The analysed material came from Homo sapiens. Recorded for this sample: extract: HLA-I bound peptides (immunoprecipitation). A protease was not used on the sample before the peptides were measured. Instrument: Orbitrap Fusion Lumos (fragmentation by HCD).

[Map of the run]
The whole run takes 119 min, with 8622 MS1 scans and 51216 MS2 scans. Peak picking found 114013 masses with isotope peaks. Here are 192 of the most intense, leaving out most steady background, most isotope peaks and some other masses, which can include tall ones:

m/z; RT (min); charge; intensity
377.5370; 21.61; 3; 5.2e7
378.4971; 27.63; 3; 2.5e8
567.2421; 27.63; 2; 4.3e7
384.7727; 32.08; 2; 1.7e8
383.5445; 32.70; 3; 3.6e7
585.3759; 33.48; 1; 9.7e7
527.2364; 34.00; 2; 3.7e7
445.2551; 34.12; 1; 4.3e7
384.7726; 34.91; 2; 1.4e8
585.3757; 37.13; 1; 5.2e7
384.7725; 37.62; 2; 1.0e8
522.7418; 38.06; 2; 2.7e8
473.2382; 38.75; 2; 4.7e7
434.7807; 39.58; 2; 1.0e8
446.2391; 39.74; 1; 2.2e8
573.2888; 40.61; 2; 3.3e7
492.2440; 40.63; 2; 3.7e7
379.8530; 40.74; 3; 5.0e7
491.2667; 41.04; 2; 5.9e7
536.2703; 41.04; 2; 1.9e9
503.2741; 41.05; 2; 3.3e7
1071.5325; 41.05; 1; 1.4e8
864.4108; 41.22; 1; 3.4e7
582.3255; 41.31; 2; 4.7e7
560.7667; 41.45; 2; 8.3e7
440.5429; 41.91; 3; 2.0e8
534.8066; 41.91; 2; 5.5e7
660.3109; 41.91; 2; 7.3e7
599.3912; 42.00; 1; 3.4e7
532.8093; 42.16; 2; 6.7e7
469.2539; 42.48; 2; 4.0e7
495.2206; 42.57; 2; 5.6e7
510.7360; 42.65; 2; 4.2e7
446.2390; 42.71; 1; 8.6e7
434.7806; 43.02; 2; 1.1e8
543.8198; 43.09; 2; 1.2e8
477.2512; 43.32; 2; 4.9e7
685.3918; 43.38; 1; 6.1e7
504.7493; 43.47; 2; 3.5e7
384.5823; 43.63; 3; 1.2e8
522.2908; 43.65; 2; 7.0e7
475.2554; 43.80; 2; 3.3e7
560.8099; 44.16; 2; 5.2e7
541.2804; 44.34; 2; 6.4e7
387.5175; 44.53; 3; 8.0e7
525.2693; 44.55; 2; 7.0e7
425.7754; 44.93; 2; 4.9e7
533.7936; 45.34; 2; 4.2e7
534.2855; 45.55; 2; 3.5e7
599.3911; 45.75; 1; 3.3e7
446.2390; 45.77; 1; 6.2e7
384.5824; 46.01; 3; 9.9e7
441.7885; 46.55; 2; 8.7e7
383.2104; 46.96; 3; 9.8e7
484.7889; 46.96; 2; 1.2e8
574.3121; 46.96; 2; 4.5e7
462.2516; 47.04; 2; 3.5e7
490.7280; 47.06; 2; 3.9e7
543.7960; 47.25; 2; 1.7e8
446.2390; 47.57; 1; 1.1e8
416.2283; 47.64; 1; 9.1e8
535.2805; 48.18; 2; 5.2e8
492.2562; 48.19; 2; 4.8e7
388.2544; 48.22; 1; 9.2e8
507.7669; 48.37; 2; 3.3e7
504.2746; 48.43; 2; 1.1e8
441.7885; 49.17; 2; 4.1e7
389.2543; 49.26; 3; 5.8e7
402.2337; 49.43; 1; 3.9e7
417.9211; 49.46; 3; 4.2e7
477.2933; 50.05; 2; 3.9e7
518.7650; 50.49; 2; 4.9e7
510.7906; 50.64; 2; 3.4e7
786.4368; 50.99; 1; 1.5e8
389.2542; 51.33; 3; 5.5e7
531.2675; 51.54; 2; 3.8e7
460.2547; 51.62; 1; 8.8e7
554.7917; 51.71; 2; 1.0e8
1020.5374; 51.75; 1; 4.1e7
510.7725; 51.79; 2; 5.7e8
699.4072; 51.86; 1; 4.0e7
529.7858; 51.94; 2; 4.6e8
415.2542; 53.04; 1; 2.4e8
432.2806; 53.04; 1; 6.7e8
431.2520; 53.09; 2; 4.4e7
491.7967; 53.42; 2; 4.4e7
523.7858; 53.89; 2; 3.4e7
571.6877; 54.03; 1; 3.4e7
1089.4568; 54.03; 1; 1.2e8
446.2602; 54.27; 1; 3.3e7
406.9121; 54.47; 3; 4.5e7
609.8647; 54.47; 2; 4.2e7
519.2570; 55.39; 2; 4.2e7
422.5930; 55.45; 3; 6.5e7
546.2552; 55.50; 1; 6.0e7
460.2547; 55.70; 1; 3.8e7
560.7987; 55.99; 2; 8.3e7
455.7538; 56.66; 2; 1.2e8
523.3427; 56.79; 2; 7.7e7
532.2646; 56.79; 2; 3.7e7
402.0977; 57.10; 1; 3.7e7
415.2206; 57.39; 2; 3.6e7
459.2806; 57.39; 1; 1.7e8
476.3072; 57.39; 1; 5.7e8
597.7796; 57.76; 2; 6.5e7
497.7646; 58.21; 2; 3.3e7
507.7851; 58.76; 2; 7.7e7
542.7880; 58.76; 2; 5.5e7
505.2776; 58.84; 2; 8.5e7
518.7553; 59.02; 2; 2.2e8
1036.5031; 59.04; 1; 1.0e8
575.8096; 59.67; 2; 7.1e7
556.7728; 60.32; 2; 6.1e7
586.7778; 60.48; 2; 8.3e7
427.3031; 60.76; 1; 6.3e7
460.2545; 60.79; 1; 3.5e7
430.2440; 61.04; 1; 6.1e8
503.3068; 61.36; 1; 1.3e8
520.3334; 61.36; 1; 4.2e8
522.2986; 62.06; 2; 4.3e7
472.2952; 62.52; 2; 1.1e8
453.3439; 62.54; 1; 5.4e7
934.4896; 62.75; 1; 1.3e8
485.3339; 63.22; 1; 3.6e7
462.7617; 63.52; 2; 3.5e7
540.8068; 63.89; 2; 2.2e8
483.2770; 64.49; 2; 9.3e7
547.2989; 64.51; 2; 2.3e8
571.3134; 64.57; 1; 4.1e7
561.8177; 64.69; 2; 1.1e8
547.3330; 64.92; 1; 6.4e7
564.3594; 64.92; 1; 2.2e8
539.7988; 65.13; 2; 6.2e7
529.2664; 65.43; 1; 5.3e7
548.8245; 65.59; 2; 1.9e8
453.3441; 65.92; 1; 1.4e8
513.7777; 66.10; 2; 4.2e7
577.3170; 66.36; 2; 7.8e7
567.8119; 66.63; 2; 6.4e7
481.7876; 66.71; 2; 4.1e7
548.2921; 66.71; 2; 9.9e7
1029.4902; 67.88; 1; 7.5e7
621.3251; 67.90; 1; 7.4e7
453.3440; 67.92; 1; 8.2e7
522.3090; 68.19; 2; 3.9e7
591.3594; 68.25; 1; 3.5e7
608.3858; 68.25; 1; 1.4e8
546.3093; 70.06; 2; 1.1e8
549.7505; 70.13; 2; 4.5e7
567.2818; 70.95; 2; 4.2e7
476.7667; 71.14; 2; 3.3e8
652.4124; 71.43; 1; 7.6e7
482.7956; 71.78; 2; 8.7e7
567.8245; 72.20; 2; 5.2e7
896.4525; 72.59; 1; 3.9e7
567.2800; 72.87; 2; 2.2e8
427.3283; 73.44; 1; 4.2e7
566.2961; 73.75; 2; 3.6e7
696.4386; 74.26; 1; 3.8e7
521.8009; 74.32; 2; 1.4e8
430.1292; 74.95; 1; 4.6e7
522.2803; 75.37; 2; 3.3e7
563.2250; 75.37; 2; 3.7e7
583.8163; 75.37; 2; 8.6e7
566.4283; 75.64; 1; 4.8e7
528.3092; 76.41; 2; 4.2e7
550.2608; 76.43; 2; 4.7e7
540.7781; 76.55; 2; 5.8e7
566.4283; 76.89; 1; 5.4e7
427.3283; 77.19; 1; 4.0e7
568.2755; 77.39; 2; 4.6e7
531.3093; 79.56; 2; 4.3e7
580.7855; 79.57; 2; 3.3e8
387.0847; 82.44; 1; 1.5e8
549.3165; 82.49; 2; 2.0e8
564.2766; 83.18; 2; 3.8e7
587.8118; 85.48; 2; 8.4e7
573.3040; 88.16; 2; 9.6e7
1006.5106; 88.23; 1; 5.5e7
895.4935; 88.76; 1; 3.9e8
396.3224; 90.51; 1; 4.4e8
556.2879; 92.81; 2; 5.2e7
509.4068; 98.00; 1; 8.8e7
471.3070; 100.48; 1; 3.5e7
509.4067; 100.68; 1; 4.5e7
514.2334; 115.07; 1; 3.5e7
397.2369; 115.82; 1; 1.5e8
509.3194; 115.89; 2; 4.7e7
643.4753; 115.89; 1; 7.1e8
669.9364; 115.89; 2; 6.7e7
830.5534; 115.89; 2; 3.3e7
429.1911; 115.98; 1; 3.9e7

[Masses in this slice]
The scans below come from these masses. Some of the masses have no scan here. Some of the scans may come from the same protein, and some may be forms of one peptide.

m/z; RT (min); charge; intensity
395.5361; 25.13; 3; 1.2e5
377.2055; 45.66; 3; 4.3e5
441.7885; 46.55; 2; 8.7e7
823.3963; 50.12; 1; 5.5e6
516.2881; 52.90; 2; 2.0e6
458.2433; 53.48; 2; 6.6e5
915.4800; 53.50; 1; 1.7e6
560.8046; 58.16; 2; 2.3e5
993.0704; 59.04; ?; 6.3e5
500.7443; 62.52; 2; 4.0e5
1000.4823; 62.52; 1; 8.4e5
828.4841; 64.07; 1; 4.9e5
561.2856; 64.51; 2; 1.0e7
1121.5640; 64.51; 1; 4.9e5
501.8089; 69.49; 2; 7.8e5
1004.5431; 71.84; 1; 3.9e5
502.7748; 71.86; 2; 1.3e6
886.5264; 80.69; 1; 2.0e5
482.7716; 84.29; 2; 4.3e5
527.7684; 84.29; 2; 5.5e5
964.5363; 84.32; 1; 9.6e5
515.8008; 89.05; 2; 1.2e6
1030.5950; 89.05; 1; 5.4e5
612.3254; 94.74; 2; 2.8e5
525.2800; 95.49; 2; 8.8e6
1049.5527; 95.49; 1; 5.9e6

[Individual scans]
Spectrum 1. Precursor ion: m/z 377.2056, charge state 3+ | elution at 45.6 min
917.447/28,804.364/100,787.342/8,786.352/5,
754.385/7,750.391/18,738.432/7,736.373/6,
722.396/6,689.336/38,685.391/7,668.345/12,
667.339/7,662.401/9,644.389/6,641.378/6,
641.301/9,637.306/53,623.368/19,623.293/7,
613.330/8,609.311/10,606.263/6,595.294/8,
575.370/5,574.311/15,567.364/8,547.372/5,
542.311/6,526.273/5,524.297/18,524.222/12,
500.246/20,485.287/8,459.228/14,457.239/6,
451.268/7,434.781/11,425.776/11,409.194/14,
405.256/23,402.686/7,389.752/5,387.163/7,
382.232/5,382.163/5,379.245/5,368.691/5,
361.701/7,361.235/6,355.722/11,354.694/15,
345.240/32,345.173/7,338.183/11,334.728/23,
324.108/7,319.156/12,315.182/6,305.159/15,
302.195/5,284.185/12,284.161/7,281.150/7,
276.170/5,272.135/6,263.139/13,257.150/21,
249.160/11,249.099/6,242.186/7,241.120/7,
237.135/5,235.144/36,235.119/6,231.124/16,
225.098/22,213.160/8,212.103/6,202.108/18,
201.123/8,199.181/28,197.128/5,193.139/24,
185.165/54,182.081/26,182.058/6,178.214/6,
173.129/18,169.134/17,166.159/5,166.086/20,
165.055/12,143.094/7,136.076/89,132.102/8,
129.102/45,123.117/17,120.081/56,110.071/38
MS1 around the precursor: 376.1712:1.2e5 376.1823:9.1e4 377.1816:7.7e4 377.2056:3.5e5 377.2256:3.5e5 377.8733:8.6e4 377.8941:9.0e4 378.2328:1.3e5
Putative peptide: VIIDDRHVY (confidence 99%)
Source protein: Polyphosphoinositide phosphatase (FIG4, Q92562)
Peak identities:
110.071  immonium H
136.076  immonium Y
182.081  y1
185.165  a2
213.160  b2
263.139  y2-H2O
281.150  y2
345.173  y5^2
387.163  internal-DDR
402.686  y6^2
409.194  internal-DRH
459.228  y7^2
500.246  internal-IDDR
524.222  internal-DDRH
574.311  y4
689.336  y5
786.352  y6-H2O
787.342  y6-NH3
804.364  y6
917.447  y7

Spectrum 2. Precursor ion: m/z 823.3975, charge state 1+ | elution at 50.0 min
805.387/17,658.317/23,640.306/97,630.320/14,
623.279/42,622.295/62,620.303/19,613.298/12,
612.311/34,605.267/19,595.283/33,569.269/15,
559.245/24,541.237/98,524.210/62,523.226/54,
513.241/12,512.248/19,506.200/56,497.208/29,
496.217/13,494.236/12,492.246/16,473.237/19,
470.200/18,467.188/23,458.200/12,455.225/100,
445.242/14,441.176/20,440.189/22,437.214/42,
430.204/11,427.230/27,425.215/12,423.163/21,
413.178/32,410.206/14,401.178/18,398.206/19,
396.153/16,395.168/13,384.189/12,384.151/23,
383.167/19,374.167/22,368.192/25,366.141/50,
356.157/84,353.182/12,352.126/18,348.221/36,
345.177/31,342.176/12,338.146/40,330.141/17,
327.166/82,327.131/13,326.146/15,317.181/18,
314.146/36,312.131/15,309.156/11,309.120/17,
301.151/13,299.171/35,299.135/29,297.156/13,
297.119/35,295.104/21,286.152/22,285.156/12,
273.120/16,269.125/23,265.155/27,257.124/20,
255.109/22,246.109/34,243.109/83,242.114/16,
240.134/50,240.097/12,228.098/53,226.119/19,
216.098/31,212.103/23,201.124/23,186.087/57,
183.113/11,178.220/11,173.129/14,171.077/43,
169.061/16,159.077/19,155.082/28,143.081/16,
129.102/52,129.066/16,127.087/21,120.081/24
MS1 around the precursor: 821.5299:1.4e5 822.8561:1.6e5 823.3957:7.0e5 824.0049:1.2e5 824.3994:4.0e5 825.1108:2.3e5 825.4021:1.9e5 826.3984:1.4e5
Putative peptide: GQGASGTVF (confidence 99%)
Source protein: Serine/threonine-protein kinase PAK 2 (PAK2, Q13177)
Peak identities:
120.081  immonium F
186.087  b2
216.098  internal-GAS
228.098  internal-SGT-H2O
243.109  b3
246.109  internal-SGT
257.124  internal-QGA
265.155  y2
273.120  internal-GASG
286.152  a4
297.119  b4-NH3
314.146  b4
345.177  internal-SGTV
383.167  b5-H2O
384.151  b5-NH3
401.178  b5
430.204  a6
440.189  b6-H2O
441.176  b6-NH3
458.200  b6
492.246  y5-H2O
541.237  b7-H2O
559.245  b7
620.303  y7-H2O
630.320  a8
640.306  b8-H2O
658.317  b8
805.387  precursor-H2O

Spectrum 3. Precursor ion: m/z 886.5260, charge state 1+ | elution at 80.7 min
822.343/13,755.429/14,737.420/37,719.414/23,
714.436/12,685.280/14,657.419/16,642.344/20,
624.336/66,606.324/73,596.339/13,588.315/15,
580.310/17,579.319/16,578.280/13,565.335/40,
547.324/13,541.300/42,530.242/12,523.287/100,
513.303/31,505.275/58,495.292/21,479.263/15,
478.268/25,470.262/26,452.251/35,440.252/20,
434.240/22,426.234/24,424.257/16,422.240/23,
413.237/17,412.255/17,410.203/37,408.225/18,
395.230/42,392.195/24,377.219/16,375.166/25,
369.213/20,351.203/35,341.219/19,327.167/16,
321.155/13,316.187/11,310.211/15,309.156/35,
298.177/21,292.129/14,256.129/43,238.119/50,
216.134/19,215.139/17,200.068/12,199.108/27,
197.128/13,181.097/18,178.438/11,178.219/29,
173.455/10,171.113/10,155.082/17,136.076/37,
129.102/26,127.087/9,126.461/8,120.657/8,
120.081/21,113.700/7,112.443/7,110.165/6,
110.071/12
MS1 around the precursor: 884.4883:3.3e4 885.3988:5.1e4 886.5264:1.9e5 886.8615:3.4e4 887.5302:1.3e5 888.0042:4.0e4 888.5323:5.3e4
Putative peptide: TAGPTLTIL (confidence 95%)
Source protein: Phospholipid phosphatase-related protein type 2 (PLPPR2, Q96GM1)
Peak identities:
238.119  internal-GPT-H2O
256.129  internal-GPT
298.177  internal-TLT-H2O
309.156  b4-H2O
316.187  internal-TLT
327.167  b4
369.213  internal-GPTL
410.203  b5-H2O
413.237  internal-PTLT
513.303  a6
523.287  b6-H2O
541.300  b6
624.336  b7-H2O
642.344  b7
657.419  y6
714.436  y7
737.420  b8-H2O
755.429  b8

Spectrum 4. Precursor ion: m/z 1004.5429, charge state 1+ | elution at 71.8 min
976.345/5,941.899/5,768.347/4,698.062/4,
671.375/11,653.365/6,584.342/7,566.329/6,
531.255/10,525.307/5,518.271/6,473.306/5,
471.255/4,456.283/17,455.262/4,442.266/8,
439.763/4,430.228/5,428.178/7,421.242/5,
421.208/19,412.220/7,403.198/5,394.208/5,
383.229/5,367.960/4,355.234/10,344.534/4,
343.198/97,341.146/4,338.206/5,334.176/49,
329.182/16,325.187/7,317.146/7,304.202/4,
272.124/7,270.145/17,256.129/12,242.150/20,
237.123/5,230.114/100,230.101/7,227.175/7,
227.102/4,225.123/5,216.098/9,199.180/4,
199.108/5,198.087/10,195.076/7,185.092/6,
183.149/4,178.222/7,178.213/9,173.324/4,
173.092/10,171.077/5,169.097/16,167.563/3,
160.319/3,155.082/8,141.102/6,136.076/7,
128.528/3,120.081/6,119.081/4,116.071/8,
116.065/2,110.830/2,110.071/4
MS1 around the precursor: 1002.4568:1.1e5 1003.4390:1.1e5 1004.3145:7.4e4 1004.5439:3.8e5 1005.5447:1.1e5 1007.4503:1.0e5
Putative peptide: TQILQSPAF (confidence 99%)
Source protein: Gamma-adducin (ADD3, Q9UEY8)
Peak identities:
120.081  immonium F
141.102  internal-PA-CO
169.097  internal-PA
185.092  internal-SP
198.087  internal-QS-H2O
199.180  internal-IL-CO
216.098  internal-QS
227.175  internal-IL
230.114  b2
237.123  y2
242.150  internal-QI
256.129  internal-SPA
329.182  internal-LQS
334.176  y3
343.198  b3
355.234  internal-QIL
403.198  y4-H2O
421.208  y4
442.266  internal-ILQS
456.283  b4
531.255  y5-H2O
566.329  b5-H2O
584.342  b5
653.365  b6-H2O
671.375  b6

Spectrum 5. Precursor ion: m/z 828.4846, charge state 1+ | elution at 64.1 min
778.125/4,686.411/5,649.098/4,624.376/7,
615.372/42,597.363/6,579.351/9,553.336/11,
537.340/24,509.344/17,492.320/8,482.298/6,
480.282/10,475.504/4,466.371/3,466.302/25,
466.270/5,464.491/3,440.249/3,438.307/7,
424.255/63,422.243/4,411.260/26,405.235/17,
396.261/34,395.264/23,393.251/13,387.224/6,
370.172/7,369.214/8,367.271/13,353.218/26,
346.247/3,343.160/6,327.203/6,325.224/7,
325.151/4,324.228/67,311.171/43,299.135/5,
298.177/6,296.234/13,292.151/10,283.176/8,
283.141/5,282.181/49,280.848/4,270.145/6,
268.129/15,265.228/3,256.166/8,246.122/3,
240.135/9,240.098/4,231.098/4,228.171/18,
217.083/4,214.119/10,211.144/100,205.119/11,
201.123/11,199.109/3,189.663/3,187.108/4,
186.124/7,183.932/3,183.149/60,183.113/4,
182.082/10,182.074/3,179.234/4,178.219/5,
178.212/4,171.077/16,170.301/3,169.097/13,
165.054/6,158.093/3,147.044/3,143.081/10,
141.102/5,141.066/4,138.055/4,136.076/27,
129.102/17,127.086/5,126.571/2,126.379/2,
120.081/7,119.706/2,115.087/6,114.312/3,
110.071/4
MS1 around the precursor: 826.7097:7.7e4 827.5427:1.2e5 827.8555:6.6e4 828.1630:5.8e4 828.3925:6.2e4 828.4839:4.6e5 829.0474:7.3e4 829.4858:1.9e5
Putative peptide: AAAPIISSV (confidence 99%)
Source protein: Polyphosphoinositide phosphatase (FIG4, Q92562)
Peak identities:
115.087  a2
143.081  b2
186.124  a3
187.108  y2-H2O
205.119  y2
214.119  b3
240.135  internal-AAP
282.181  internal-API
283.176  a4
292.151  y3
311.171  b4
324.228  internal-PII
353.218  internal-AAPI
387.224  y4-H2O
395.264  internal-APII
396.261  a5
405.235  y4
411.260  internal-PIIS
424.255  b5
509.344  a6
537.340  b6
597.363  y6-H2O
615.372  y6
624.376  b7
686.411  y7

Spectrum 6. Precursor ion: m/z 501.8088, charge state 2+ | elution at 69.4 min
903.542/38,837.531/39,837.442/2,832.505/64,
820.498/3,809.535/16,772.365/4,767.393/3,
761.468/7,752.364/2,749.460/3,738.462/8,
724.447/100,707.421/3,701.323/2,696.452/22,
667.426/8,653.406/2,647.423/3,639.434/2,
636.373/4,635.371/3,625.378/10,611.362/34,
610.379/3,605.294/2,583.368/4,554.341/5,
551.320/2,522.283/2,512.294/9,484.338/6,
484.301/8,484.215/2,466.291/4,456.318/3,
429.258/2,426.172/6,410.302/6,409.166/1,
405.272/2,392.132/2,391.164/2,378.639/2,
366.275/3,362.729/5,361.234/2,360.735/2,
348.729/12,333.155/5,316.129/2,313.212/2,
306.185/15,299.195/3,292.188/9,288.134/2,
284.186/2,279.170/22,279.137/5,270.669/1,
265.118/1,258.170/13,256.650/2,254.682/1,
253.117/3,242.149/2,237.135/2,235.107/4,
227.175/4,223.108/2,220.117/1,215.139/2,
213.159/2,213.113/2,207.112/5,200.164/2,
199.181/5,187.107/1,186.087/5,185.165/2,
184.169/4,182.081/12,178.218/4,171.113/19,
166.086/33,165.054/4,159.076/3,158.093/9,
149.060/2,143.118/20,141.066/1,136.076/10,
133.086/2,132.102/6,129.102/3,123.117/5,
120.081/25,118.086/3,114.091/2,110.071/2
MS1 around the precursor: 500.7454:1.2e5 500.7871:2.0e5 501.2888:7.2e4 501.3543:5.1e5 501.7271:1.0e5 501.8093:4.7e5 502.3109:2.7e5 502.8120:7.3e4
Putative peptide: VAANRVIIF (confidence 99%)
Source protein: Transcriptional regulator ATRX (ATRX, P46100)
Peak identities:
120.081  immonium F
143.118  a2
158.093  internal-AN-CO
166.086  y1
171.113  b2
185.165  internal-VI-CO
186.087  internal-AN
199.181  internal-II-CO
213.159  internal-VI
227.175  internal-II
242.149  b3
256.650  b5^2
279.170  y2
306.185  b6^2
362.729  b7^2
484.301  a5
512.294  b5
583.368  a6
611.362  b6
647.423  y5
696.452  a7
707.421  b7-NH3
724.447  b7
761.468  y6
809.535  a8
820.498  b8-NH3
832.505  y7
837.531  b8
903.542  y8

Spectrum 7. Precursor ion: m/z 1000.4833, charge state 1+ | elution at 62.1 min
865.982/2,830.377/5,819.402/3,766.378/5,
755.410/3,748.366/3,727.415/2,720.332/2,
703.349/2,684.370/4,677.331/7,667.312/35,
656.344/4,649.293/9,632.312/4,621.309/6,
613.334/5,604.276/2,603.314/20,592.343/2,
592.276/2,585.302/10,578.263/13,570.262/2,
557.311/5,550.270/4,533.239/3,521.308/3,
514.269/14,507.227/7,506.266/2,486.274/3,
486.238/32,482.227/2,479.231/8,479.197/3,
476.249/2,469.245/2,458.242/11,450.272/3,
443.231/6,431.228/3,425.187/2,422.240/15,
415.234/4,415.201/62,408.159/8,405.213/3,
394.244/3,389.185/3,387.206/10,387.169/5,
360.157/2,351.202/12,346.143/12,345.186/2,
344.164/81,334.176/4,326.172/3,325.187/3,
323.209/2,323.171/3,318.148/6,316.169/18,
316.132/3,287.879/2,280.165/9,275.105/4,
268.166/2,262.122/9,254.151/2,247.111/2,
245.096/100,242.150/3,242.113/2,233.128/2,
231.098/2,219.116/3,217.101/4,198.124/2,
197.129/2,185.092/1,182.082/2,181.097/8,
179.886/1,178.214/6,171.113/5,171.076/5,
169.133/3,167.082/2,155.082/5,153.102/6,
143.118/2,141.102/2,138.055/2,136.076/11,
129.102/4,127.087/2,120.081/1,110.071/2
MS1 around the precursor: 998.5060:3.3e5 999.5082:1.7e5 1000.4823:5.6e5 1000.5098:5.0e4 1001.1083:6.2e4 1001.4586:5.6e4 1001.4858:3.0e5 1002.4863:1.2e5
Putative peptide: VAYPM(ox)VAAY (confidence 90%)
Source protein: 11-beta-hydroxysteroid dehydrogenase 1 (HSD11B1, P28845)
Peak identities:
136.076  immonium Y
143.118  a2
171.113  b2
182.082  y1
334.176  b3
405.213  y4-H2O
431.228  b4
514.269  b5-CH4SO
550.270  a5
570.262  y5
578.263  b5
603.314  y6-CH4SO
613.334  b6-CH4SO
667.312  y6
677.331  b6
684.370  b7-CH4SO
748.366  b7
755.410  b8-CH4SO
766.378  y7-CH4SO
819.402  b8
830.377  y7

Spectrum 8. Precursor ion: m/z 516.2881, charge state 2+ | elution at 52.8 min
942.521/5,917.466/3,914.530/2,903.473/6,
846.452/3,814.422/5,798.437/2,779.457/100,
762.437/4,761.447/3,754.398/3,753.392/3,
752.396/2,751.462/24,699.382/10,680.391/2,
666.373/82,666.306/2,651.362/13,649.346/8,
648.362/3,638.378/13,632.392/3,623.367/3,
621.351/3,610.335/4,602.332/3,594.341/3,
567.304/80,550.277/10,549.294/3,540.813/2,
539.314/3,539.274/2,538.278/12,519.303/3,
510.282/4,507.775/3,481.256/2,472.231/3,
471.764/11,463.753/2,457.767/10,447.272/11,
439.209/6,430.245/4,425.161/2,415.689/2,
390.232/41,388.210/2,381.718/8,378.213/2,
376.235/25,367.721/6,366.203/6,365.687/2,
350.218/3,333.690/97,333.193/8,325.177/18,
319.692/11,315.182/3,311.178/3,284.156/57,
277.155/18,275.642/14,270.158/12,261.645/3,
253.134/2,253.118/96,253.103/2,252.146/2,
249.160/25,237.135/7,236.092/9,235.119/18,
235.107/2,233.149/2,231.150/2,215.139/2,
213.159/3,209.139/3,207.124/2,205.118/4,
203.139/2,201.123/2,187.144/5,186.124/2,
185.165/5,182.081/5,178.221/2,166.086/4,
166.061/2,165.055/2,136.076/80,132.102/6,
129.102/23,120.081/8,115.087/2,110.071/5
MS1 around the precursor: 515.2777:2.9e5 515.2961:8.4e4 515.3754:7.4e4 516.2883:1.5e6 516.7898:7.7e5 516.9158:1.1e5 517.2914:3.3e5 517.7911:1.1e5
Putative peptide: KGFPHVIYA (confidence 99%)
Source protein: Mothers against decapentaplegic homolog 4 (SMAD4, Q13485)
Peak identities:
110.071  immonium H
120.081  immonium F
136.076  immonium Y
185.165  internal-VI-CO
186.124  b2
207.124  internal-PH-CO
209.139  internal-HV-CO
213.159  internal-VI
235.107  y2-H2O
235.119  internal-PH
237.135  internal-HV
249.160  internal-IY-CO
253.118  y2
275.642  b5-NH3^2
277.155  internal-IY
284.156  b5^2
315.182  b3-H2O
325.177  b6-NH3^2
333.193  b3
333.690  b6^2
350.218  internal-HVI
366.203  y3
381.718  b7-NH3^2
390.232  b7^2
430.245  b4
439.209  internal-GFPH
447.272  internal-PHVI
471.764  b8^2
481.256  internal-FPHV
507.775  precursor-NH3^2
539.314  a5
549.294  b5-H2O
550.277  b5-NH3
567.304  b5
602.332  y5
610.335  internal-PHVIY
638.378  a6
648.362  b6-H2O
649.346  b6-NH3
666.373  b6
699.382  y6
751.462  a7
761.447  b7-H2O
762.437  b7-NH3
779.457  b7
846.452  y7
903.473  y8
914.530  a8
942.521  b8

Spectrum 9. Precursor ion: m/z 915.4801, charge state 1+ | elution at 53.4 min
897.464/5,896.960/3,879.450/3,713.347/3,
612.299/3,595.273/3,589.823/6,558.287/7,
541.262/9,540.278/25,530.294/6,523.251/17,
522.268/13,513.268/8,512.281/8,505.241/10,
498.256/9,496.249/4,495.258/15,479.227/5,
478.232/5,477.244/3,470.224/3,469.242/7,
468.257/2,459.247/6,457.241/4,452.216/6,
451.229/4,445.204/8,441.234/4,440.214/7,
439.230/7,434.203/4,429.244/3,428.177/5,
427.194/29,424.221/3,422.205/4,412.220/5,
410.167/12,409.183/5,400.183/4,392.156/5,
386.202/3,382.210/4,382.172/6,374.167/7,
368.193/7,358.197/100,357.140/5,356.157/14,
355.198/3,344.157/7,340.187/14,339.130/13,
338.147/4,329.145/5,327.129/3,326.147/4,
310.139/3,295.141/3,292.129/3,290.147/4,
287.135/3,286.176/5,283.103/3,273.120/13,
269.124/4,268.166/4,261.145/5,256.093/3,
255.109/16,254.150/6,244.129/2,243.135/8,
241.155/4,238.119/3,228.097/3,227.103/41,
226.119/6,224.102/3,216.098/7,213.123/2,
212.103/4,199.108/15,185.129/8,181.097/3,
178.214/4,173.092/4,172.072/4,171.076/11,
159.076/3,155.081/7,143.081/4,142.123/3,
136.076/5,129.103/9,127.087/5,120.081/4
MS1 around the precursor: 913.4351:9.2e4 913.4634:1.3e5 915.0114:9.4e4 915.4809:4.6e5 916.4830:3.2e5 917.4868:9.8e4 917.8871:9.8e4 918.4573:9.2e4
Putative peptide: IATNGTPEL (confidence 99%)
Source protein: Serine/threonine-protein kinase PAK 2 (PAK2, Q13177) (or a close relative)
Peak identities:
185.129  b2
243.135  y2-H2O
255.109  internal-TNG-H2O
261.145  y2
269.124  internal-ATN-H2O
273.120  internal-TNG
286.176  b3
287.135  internal-ATN
340.187  y3-H2O
344.157  internal-ATNG
358.197  y3
374.167  internal-TNGT
382.210  b4-H2O
429.244  a5
439.230  b5-H2O
440.214  b5-NH3
441.234  y4-H2O
457.241  b5
459.247  y4
498.256  y5-H2O
530.294  a6
540.278  b6-H2O
541.262  b6-NH3
558.287  b6
612.299  y6-H2O
713.347  y7-H2O
897.464  precursor-H2O

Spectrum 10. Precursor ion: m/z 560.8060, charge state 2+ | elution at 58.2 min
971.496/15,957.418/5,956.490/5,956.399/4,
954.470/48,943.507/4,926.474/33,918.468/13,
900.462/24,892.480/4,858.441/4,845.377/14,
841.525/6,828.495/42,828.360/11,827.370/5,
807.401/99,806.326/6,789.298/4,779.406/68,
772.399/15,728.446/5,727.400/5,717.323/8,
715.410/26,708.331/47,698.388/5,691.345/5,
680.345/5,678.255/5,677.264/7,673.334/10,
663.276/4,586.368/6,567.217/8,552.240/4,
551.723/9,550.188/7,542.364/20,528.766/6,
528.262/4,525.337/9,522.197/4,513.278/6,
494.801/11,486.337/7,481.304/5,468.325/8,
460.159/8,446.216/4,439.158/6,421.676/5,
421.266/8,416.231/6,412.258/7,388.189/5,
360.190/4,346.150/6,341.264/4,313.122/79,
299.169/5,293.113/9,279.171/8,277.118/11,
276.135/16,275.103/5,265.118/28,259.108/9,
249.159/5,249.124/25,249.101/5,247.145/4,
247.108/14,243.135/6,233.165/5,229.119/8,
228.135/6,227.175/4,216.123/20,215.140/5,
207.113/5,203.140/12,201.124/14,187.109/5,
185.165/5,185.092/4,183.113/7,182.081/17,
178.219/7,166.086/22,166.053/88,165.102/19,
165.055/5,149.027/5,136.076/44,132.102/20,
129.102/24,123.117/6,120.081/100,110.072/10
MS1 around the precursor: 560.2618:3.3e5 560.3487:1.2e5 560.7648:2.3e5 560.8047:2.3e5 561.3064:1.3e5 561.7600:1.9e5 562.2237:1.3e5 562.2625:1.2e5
Putative peptide: EYLERVQAL (confidence 99%)
Source protein: Calpain-7 (CAPN7, Q9Y6W3)
Peak identities:
132.102  y1
136.076  immonium Y
203.140  y2
265.118  a2
275.103  b2-H2O
293.113  b2
388.189  b3-H2O
412.258  y4-H2O
586.368  y5
673.334  b5-H2O
691.345  b5
698.388  y6-NH3
715.410  y6
772.399  b6-H2O
828.495  y7
900.462  b7-H2O
918.468  b7
971.496  b8-H2O

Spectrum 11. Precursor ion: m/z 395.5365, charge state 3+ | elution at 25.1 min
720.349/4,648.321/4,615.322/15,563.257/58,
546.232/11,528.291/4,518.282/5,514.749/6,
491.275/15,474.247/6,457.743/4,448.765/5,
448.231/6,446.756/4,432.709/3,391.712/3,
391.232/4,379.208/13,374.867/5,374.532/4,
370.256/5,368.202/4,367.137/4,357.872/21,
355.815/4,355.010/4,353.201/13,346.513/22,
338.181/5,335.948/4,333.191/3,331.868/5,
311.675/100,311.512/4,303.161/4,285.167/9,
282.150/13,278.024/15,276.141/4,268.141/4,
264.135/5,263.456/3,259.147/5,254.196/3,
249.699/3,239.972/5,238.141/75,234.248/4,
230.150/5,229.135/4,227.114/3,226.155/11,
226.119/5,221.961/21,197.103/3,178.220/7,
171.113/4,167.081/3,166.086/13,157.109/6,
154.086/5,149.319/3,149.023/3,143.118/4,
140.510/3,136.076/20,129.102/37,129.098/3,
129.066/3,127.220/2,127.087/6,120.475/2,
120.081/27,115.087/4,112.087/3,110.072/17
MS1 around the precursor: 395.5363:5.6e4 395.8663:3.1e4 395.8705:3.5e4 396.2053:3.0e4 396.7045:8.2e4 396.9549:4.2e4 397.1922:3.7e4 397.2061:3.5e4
Putative peptide: RQYDSRGRF (confidence 99%)
Source protein: Hepatocyte nuclear factor 4-alpha (HNF4A, P41235) (or a close relative)
Peak identities:
112.087  immonium R-NH3
120.081  immonium F
136.076  immonium Y
166.086  y1
268.141  b2-NH3
285.167  b2
303.161  y5-NH3^2
311.675  y5^2
379.208  y3
448.231  b3
514.749  y8^2
518.282  y4-NH3
546.232  b4-NH3
563.257  b4
720.349  y6-NH3

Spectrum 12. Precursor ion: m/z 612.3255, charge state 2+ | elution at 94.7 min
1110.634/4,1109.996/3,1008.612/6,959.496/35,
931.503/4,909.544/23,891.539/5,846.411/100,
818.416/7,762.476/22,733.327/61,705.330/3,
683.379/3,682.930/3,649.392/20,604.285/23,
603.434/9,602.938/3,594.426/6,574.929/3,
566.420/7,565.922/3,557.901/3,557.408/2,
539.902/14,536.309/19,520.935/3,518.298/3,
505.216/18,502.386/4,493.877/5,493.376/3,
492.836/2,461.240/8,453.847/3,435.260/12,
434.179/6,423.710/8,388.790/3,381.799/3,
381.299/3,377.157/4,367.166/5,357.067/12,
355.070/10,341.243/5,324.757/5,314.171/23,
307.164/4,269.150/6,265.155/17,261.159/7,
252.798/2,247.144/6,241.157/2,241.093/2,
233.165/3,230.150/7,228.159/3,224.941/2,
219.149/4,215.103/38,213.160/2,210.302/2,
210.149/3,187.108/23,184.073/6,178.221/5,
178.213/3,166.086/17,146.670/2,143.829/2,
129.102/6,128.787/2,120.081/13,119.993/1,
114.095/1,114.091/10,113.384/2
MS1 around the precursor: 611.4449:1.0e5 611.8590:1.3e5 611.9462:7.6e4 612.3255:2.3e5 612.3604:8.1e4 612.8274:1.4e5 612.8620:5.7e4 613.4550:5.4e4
Putative peptide: (pyro)-QHQGAVELLVF (confidence 99%)
Source protein: Sodium/hydrogen exchanger 9 (SLC9A9, Q8IVB4)
Peak identities:
120.081  immonium F
166.086  y1
213.160  internal-LV
247.144  y2-H2O
265.155  y2
367.166  b7^2
377.157  b3
423.710  b8^2
434.179  b4
505.216  b5
604.285  b6
705.330  a7
733.327  b7
818.416  a8
846.411  b8
931.503  a9
959.496  b9

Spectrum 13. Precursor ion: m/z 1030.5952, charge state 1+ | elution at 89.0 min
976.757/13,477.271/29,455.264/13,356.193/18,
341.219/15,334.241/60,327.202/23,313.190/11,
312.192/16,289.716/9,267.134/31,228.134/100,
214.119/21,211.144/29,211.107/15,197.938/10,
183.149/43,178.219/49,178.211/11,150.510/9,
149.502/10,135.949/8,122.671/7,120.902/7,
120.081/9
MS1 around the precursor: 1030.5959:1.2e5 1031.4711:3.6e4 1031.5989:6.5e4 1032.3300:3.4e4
Putative peptide: VQINVPITF (confidence 99%)
Source protein: Integrin beta-2 (ITGB2, P05107)
Peak identities:
120.081  immonium F
228.134  b2
267.134  y2
312.192  internal-PIT
327.202  internal-INV
341.219  b3
356.193  internal-QIN
455.264  b4
477.271  y4

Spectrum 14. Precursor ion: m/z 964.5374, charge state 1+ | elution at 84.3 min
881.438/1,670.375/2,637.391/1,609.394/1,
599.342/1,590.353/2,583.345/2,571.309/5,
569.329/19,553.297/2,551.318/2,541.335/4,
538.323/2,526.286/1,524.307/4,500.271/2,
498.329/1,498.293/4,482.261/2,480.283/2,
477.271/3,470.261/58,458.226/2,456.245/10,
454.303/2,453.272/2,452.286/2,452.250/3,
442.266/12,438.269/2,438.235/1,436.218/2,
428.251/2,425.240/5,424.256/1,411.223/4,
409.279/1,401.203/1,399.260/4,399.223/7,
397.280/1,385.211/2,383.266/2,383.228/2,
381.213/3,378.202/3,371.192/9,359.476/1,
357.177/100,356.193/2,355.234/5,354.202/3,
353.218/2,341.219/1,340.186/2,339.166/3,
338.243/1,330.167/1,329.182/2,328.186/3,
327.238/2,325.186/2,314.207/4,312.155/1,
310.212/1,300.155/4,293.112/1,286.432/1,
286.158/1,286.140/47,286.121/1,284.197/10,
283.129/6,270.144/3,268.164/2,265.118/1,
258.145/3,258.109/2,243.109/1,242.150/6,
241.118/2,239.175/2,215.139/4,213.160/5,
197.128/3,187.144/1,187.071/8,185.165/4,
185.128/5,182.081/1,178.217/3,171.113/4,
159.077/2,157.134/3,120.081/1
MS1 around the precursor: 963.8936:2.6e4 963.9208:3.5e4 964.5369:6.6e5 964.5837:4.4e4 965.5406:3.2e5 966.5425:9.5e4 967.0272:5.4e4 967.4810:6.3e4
Putative peptide: DAVAIVLTY (confidence 99%)
Source protein: Sodium/hydrogen exchanger 9 (SLC9A9, Q8IVB4)
Peak identities:
157.134  internal-AI-CO
159.077  a2
171.113  internal-AV
182.081  y1
185.128  internal-AI
185.165  internal-IV-CO
187.071  b2
187.144  internal-LT-CO
197.128  internal-LT-H2O
213.160  internal-IV
215.139  internal-LT
242.150  internal-AVA
258.145  a3
265.118  y2-H2O
283.129  y2
284.197  internal-VAI
286.140  b3
314.207  internal-VLT
329.182  a4
339.166  b4-H2O
355.234  internal-AVAI
357.177  b4
378.202  y3-H2O
383.266  internal-VAIV
397.280  internal-AIVL
442.266  a5
452.250  b5-H2O
470.261  b5
477.271  y4-H2O
541.335  a6
551.318  b6-H2O
569.329  b6
590.353  y5-H2O

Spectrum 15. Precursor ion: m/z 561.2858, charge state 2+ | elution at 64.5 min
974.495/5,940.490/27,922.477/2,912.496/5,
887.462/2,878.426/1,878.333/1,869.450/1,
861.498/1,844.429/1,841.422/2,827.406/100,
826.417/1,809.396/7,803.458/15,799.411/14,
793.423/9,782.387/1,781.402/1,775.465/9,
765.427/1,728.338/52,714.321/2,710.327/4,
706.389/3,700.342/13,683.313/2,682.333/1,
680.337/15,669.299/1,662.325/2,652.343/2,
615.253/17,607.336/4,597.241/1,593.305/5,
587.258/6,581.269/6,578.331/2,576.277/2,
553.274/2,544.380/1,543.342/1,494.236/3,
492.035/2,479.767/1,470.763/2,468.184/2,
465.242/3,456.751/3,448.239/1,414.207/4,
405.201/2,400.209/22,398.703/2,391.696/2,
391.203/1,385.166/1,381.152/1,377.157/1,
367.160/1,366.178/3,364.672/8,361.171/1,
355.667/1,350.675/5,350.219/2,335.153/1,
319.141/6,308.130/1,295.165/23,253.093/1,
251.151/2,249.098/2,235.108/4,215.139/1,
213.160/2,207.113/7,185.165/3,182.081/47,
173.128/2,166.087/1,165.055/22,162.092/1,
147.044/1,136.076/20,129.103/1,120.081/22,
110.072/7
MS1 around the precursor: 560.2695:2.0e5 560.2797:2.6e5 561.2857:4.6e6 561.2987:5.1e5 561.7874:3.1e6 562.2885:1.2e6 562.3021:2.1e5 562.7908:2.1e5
Putative peptide: FSQDHLVIY (confidence 99%)
Source protein: ADP-ribose pyrophosphatase, mitochondrial (NUDT9, Q9BW91)
Peak identities:
110.072  immonium H
120.081  immonium F
136.076  immonium Y
182.081  y1
185.165  internal-LV-CO
207.113  a2
213.160  internal-LV
235.108  b2
251.151  internal-HL
253.093  internal-DH
295.165  y2
308.130  b5^2
350.219  internal-HLV
355.667  b6-H2O^2
364.672  b6^2
366.178  internal-DHL
381.152  internal-QDH
405.201  b7-H2O^2
414.207  b7^2
468.184  internal-SQDH
494.236  internal-QDHL
587.258  a5
597.241  b5-H2O
615.253  b5
700.342  a6
710.327  b6-H2O
728.338  b6
799.411  a7
809.396  b7-H2O
827.406  b7
869.450  y7-H2O
887.462  y7
912.496  a8
922.477  b8-H2O
940.490  b8
974.495  y8

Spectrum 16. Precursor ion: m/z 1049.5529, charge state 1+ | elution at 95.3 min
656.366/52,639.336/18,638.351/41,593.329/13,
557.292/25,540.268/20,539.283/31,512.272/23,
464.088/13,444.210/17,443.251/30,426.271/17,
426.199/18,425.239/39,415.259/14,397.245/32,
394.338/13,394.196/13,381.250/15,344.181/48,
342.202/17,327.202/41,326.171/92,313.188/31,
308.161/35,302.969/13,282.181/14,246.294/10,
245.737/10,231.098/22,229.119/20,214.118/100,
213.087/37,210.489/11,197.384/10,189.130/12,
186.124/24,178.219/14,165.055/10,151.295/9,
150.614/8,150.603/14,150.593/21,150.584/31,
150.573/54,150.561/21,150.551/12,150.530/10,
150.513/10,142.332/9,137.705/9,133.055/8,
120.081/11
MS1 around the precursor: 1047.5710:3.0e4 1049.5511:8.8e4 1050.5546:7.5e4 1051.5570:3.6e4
Putative peptide: ETIVNVLDF (confidence 99%)
Source protein: Disco-interacting protein 2 homolog B (DIP2B, Q9P265) (or a close relative)
Peak identities:
120.081  immonium F
231.098  b2
313.188  internal-VNV
327.202  internal-IVN
344.181  b3
394.196  y3
425.239  b4-H2O
426.271  internal-IVNV
443.251  b4
539.283  b5-H2O
540.268  b5-NH3
557.292  b5
638.351  b6-H2O
639.336  b6-NH3
656.366  b6

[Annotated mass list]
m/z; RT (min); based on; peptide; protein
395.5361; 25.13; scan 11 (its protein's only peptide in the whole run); RQYDSRGRF; HNF4A (or a close relative) (rests on one peptide)
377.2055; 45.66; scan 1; VIIDDRHVY; FIG4
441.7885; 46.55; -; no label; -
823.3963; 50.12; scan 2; GQGASGTVF; PAK2
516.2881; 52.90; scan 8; KGFPHVIYA; SMAD4
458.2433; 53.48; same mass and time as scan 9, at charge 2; IATNGTPEL; PAK2 (or a close relative)
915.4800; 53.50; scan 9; IATNGTPEL; PAK2 (or a close relative)
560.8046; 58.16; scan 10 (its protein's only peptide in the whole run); EYLERVQAL; CAPN7 (rests on one peptide)
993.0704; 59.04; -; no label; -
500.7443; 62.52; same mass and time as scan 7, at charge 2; VAYPM(ox)VAAY; HSD11B1
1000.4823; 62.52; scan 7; VAYPM(ox)VAAY; HSD11B1
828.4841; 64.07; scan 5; AAAPIISSV; FIG4
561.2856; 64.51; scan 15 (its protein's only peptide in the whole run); FSQDHLVIY; NUDT9 (rests on one peptide)
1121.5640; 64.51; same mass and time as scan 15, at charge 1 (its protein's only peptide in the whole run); FSQDHLVIY; NUDT9 (rests on one peptide)
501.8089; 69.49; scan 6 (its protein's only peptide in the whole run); VAANRVIIF; ATRX (rests on one peptide)
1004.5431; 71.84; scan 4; TQILQSPAF; ADD3
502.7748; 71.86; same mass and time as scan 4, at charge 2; TQILQSPAF; ADD3
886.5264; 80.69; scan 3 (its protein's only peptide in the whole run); TAGPTLTIL; PLPPR2 (rests on one peptide)
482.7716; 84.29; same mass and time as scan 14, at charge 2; DAVAIVLTY; SLC9A9
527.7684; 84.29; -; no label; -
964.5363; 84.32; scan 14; DAVAIVLTY; SLC9A9
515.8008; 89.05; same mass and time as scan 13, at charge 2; VQINVPITF; ITGB2
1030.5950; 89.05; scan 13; VQINVPITF; ITGB2
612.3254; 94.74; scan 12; (pyro)-QHQGAVELLVF; SLC9A9
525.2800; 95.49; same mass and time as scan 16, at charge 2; ETIVNVLDF; DIP2B (or a close relative)
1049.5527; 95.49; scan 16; ETIVNVLDF; DIP2B (or a close relative)

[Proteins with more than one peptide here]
- Scans 1 and 5: 2 peptides of Polyphosphoinositide phosphatase (FIG4, Q92562). These scans cover residues 4-12 and 50-58 of its 907 residues.
- Scans 2 and 9: 2 peptides of Serine/threonine-protein kinase PAK 2 (PAK2, Q13177). These scans cover residues 256-264 and 455-463 of its 524 residues. 1 of the peptides could also come from a close relative.
- Scans 12 and 14: 2 peptides of Sodium/hydrogen exchanger 9 (SLC9A9, Q8IVB4). These scans cover residues 17-27 and 244-252 of its 645 residues.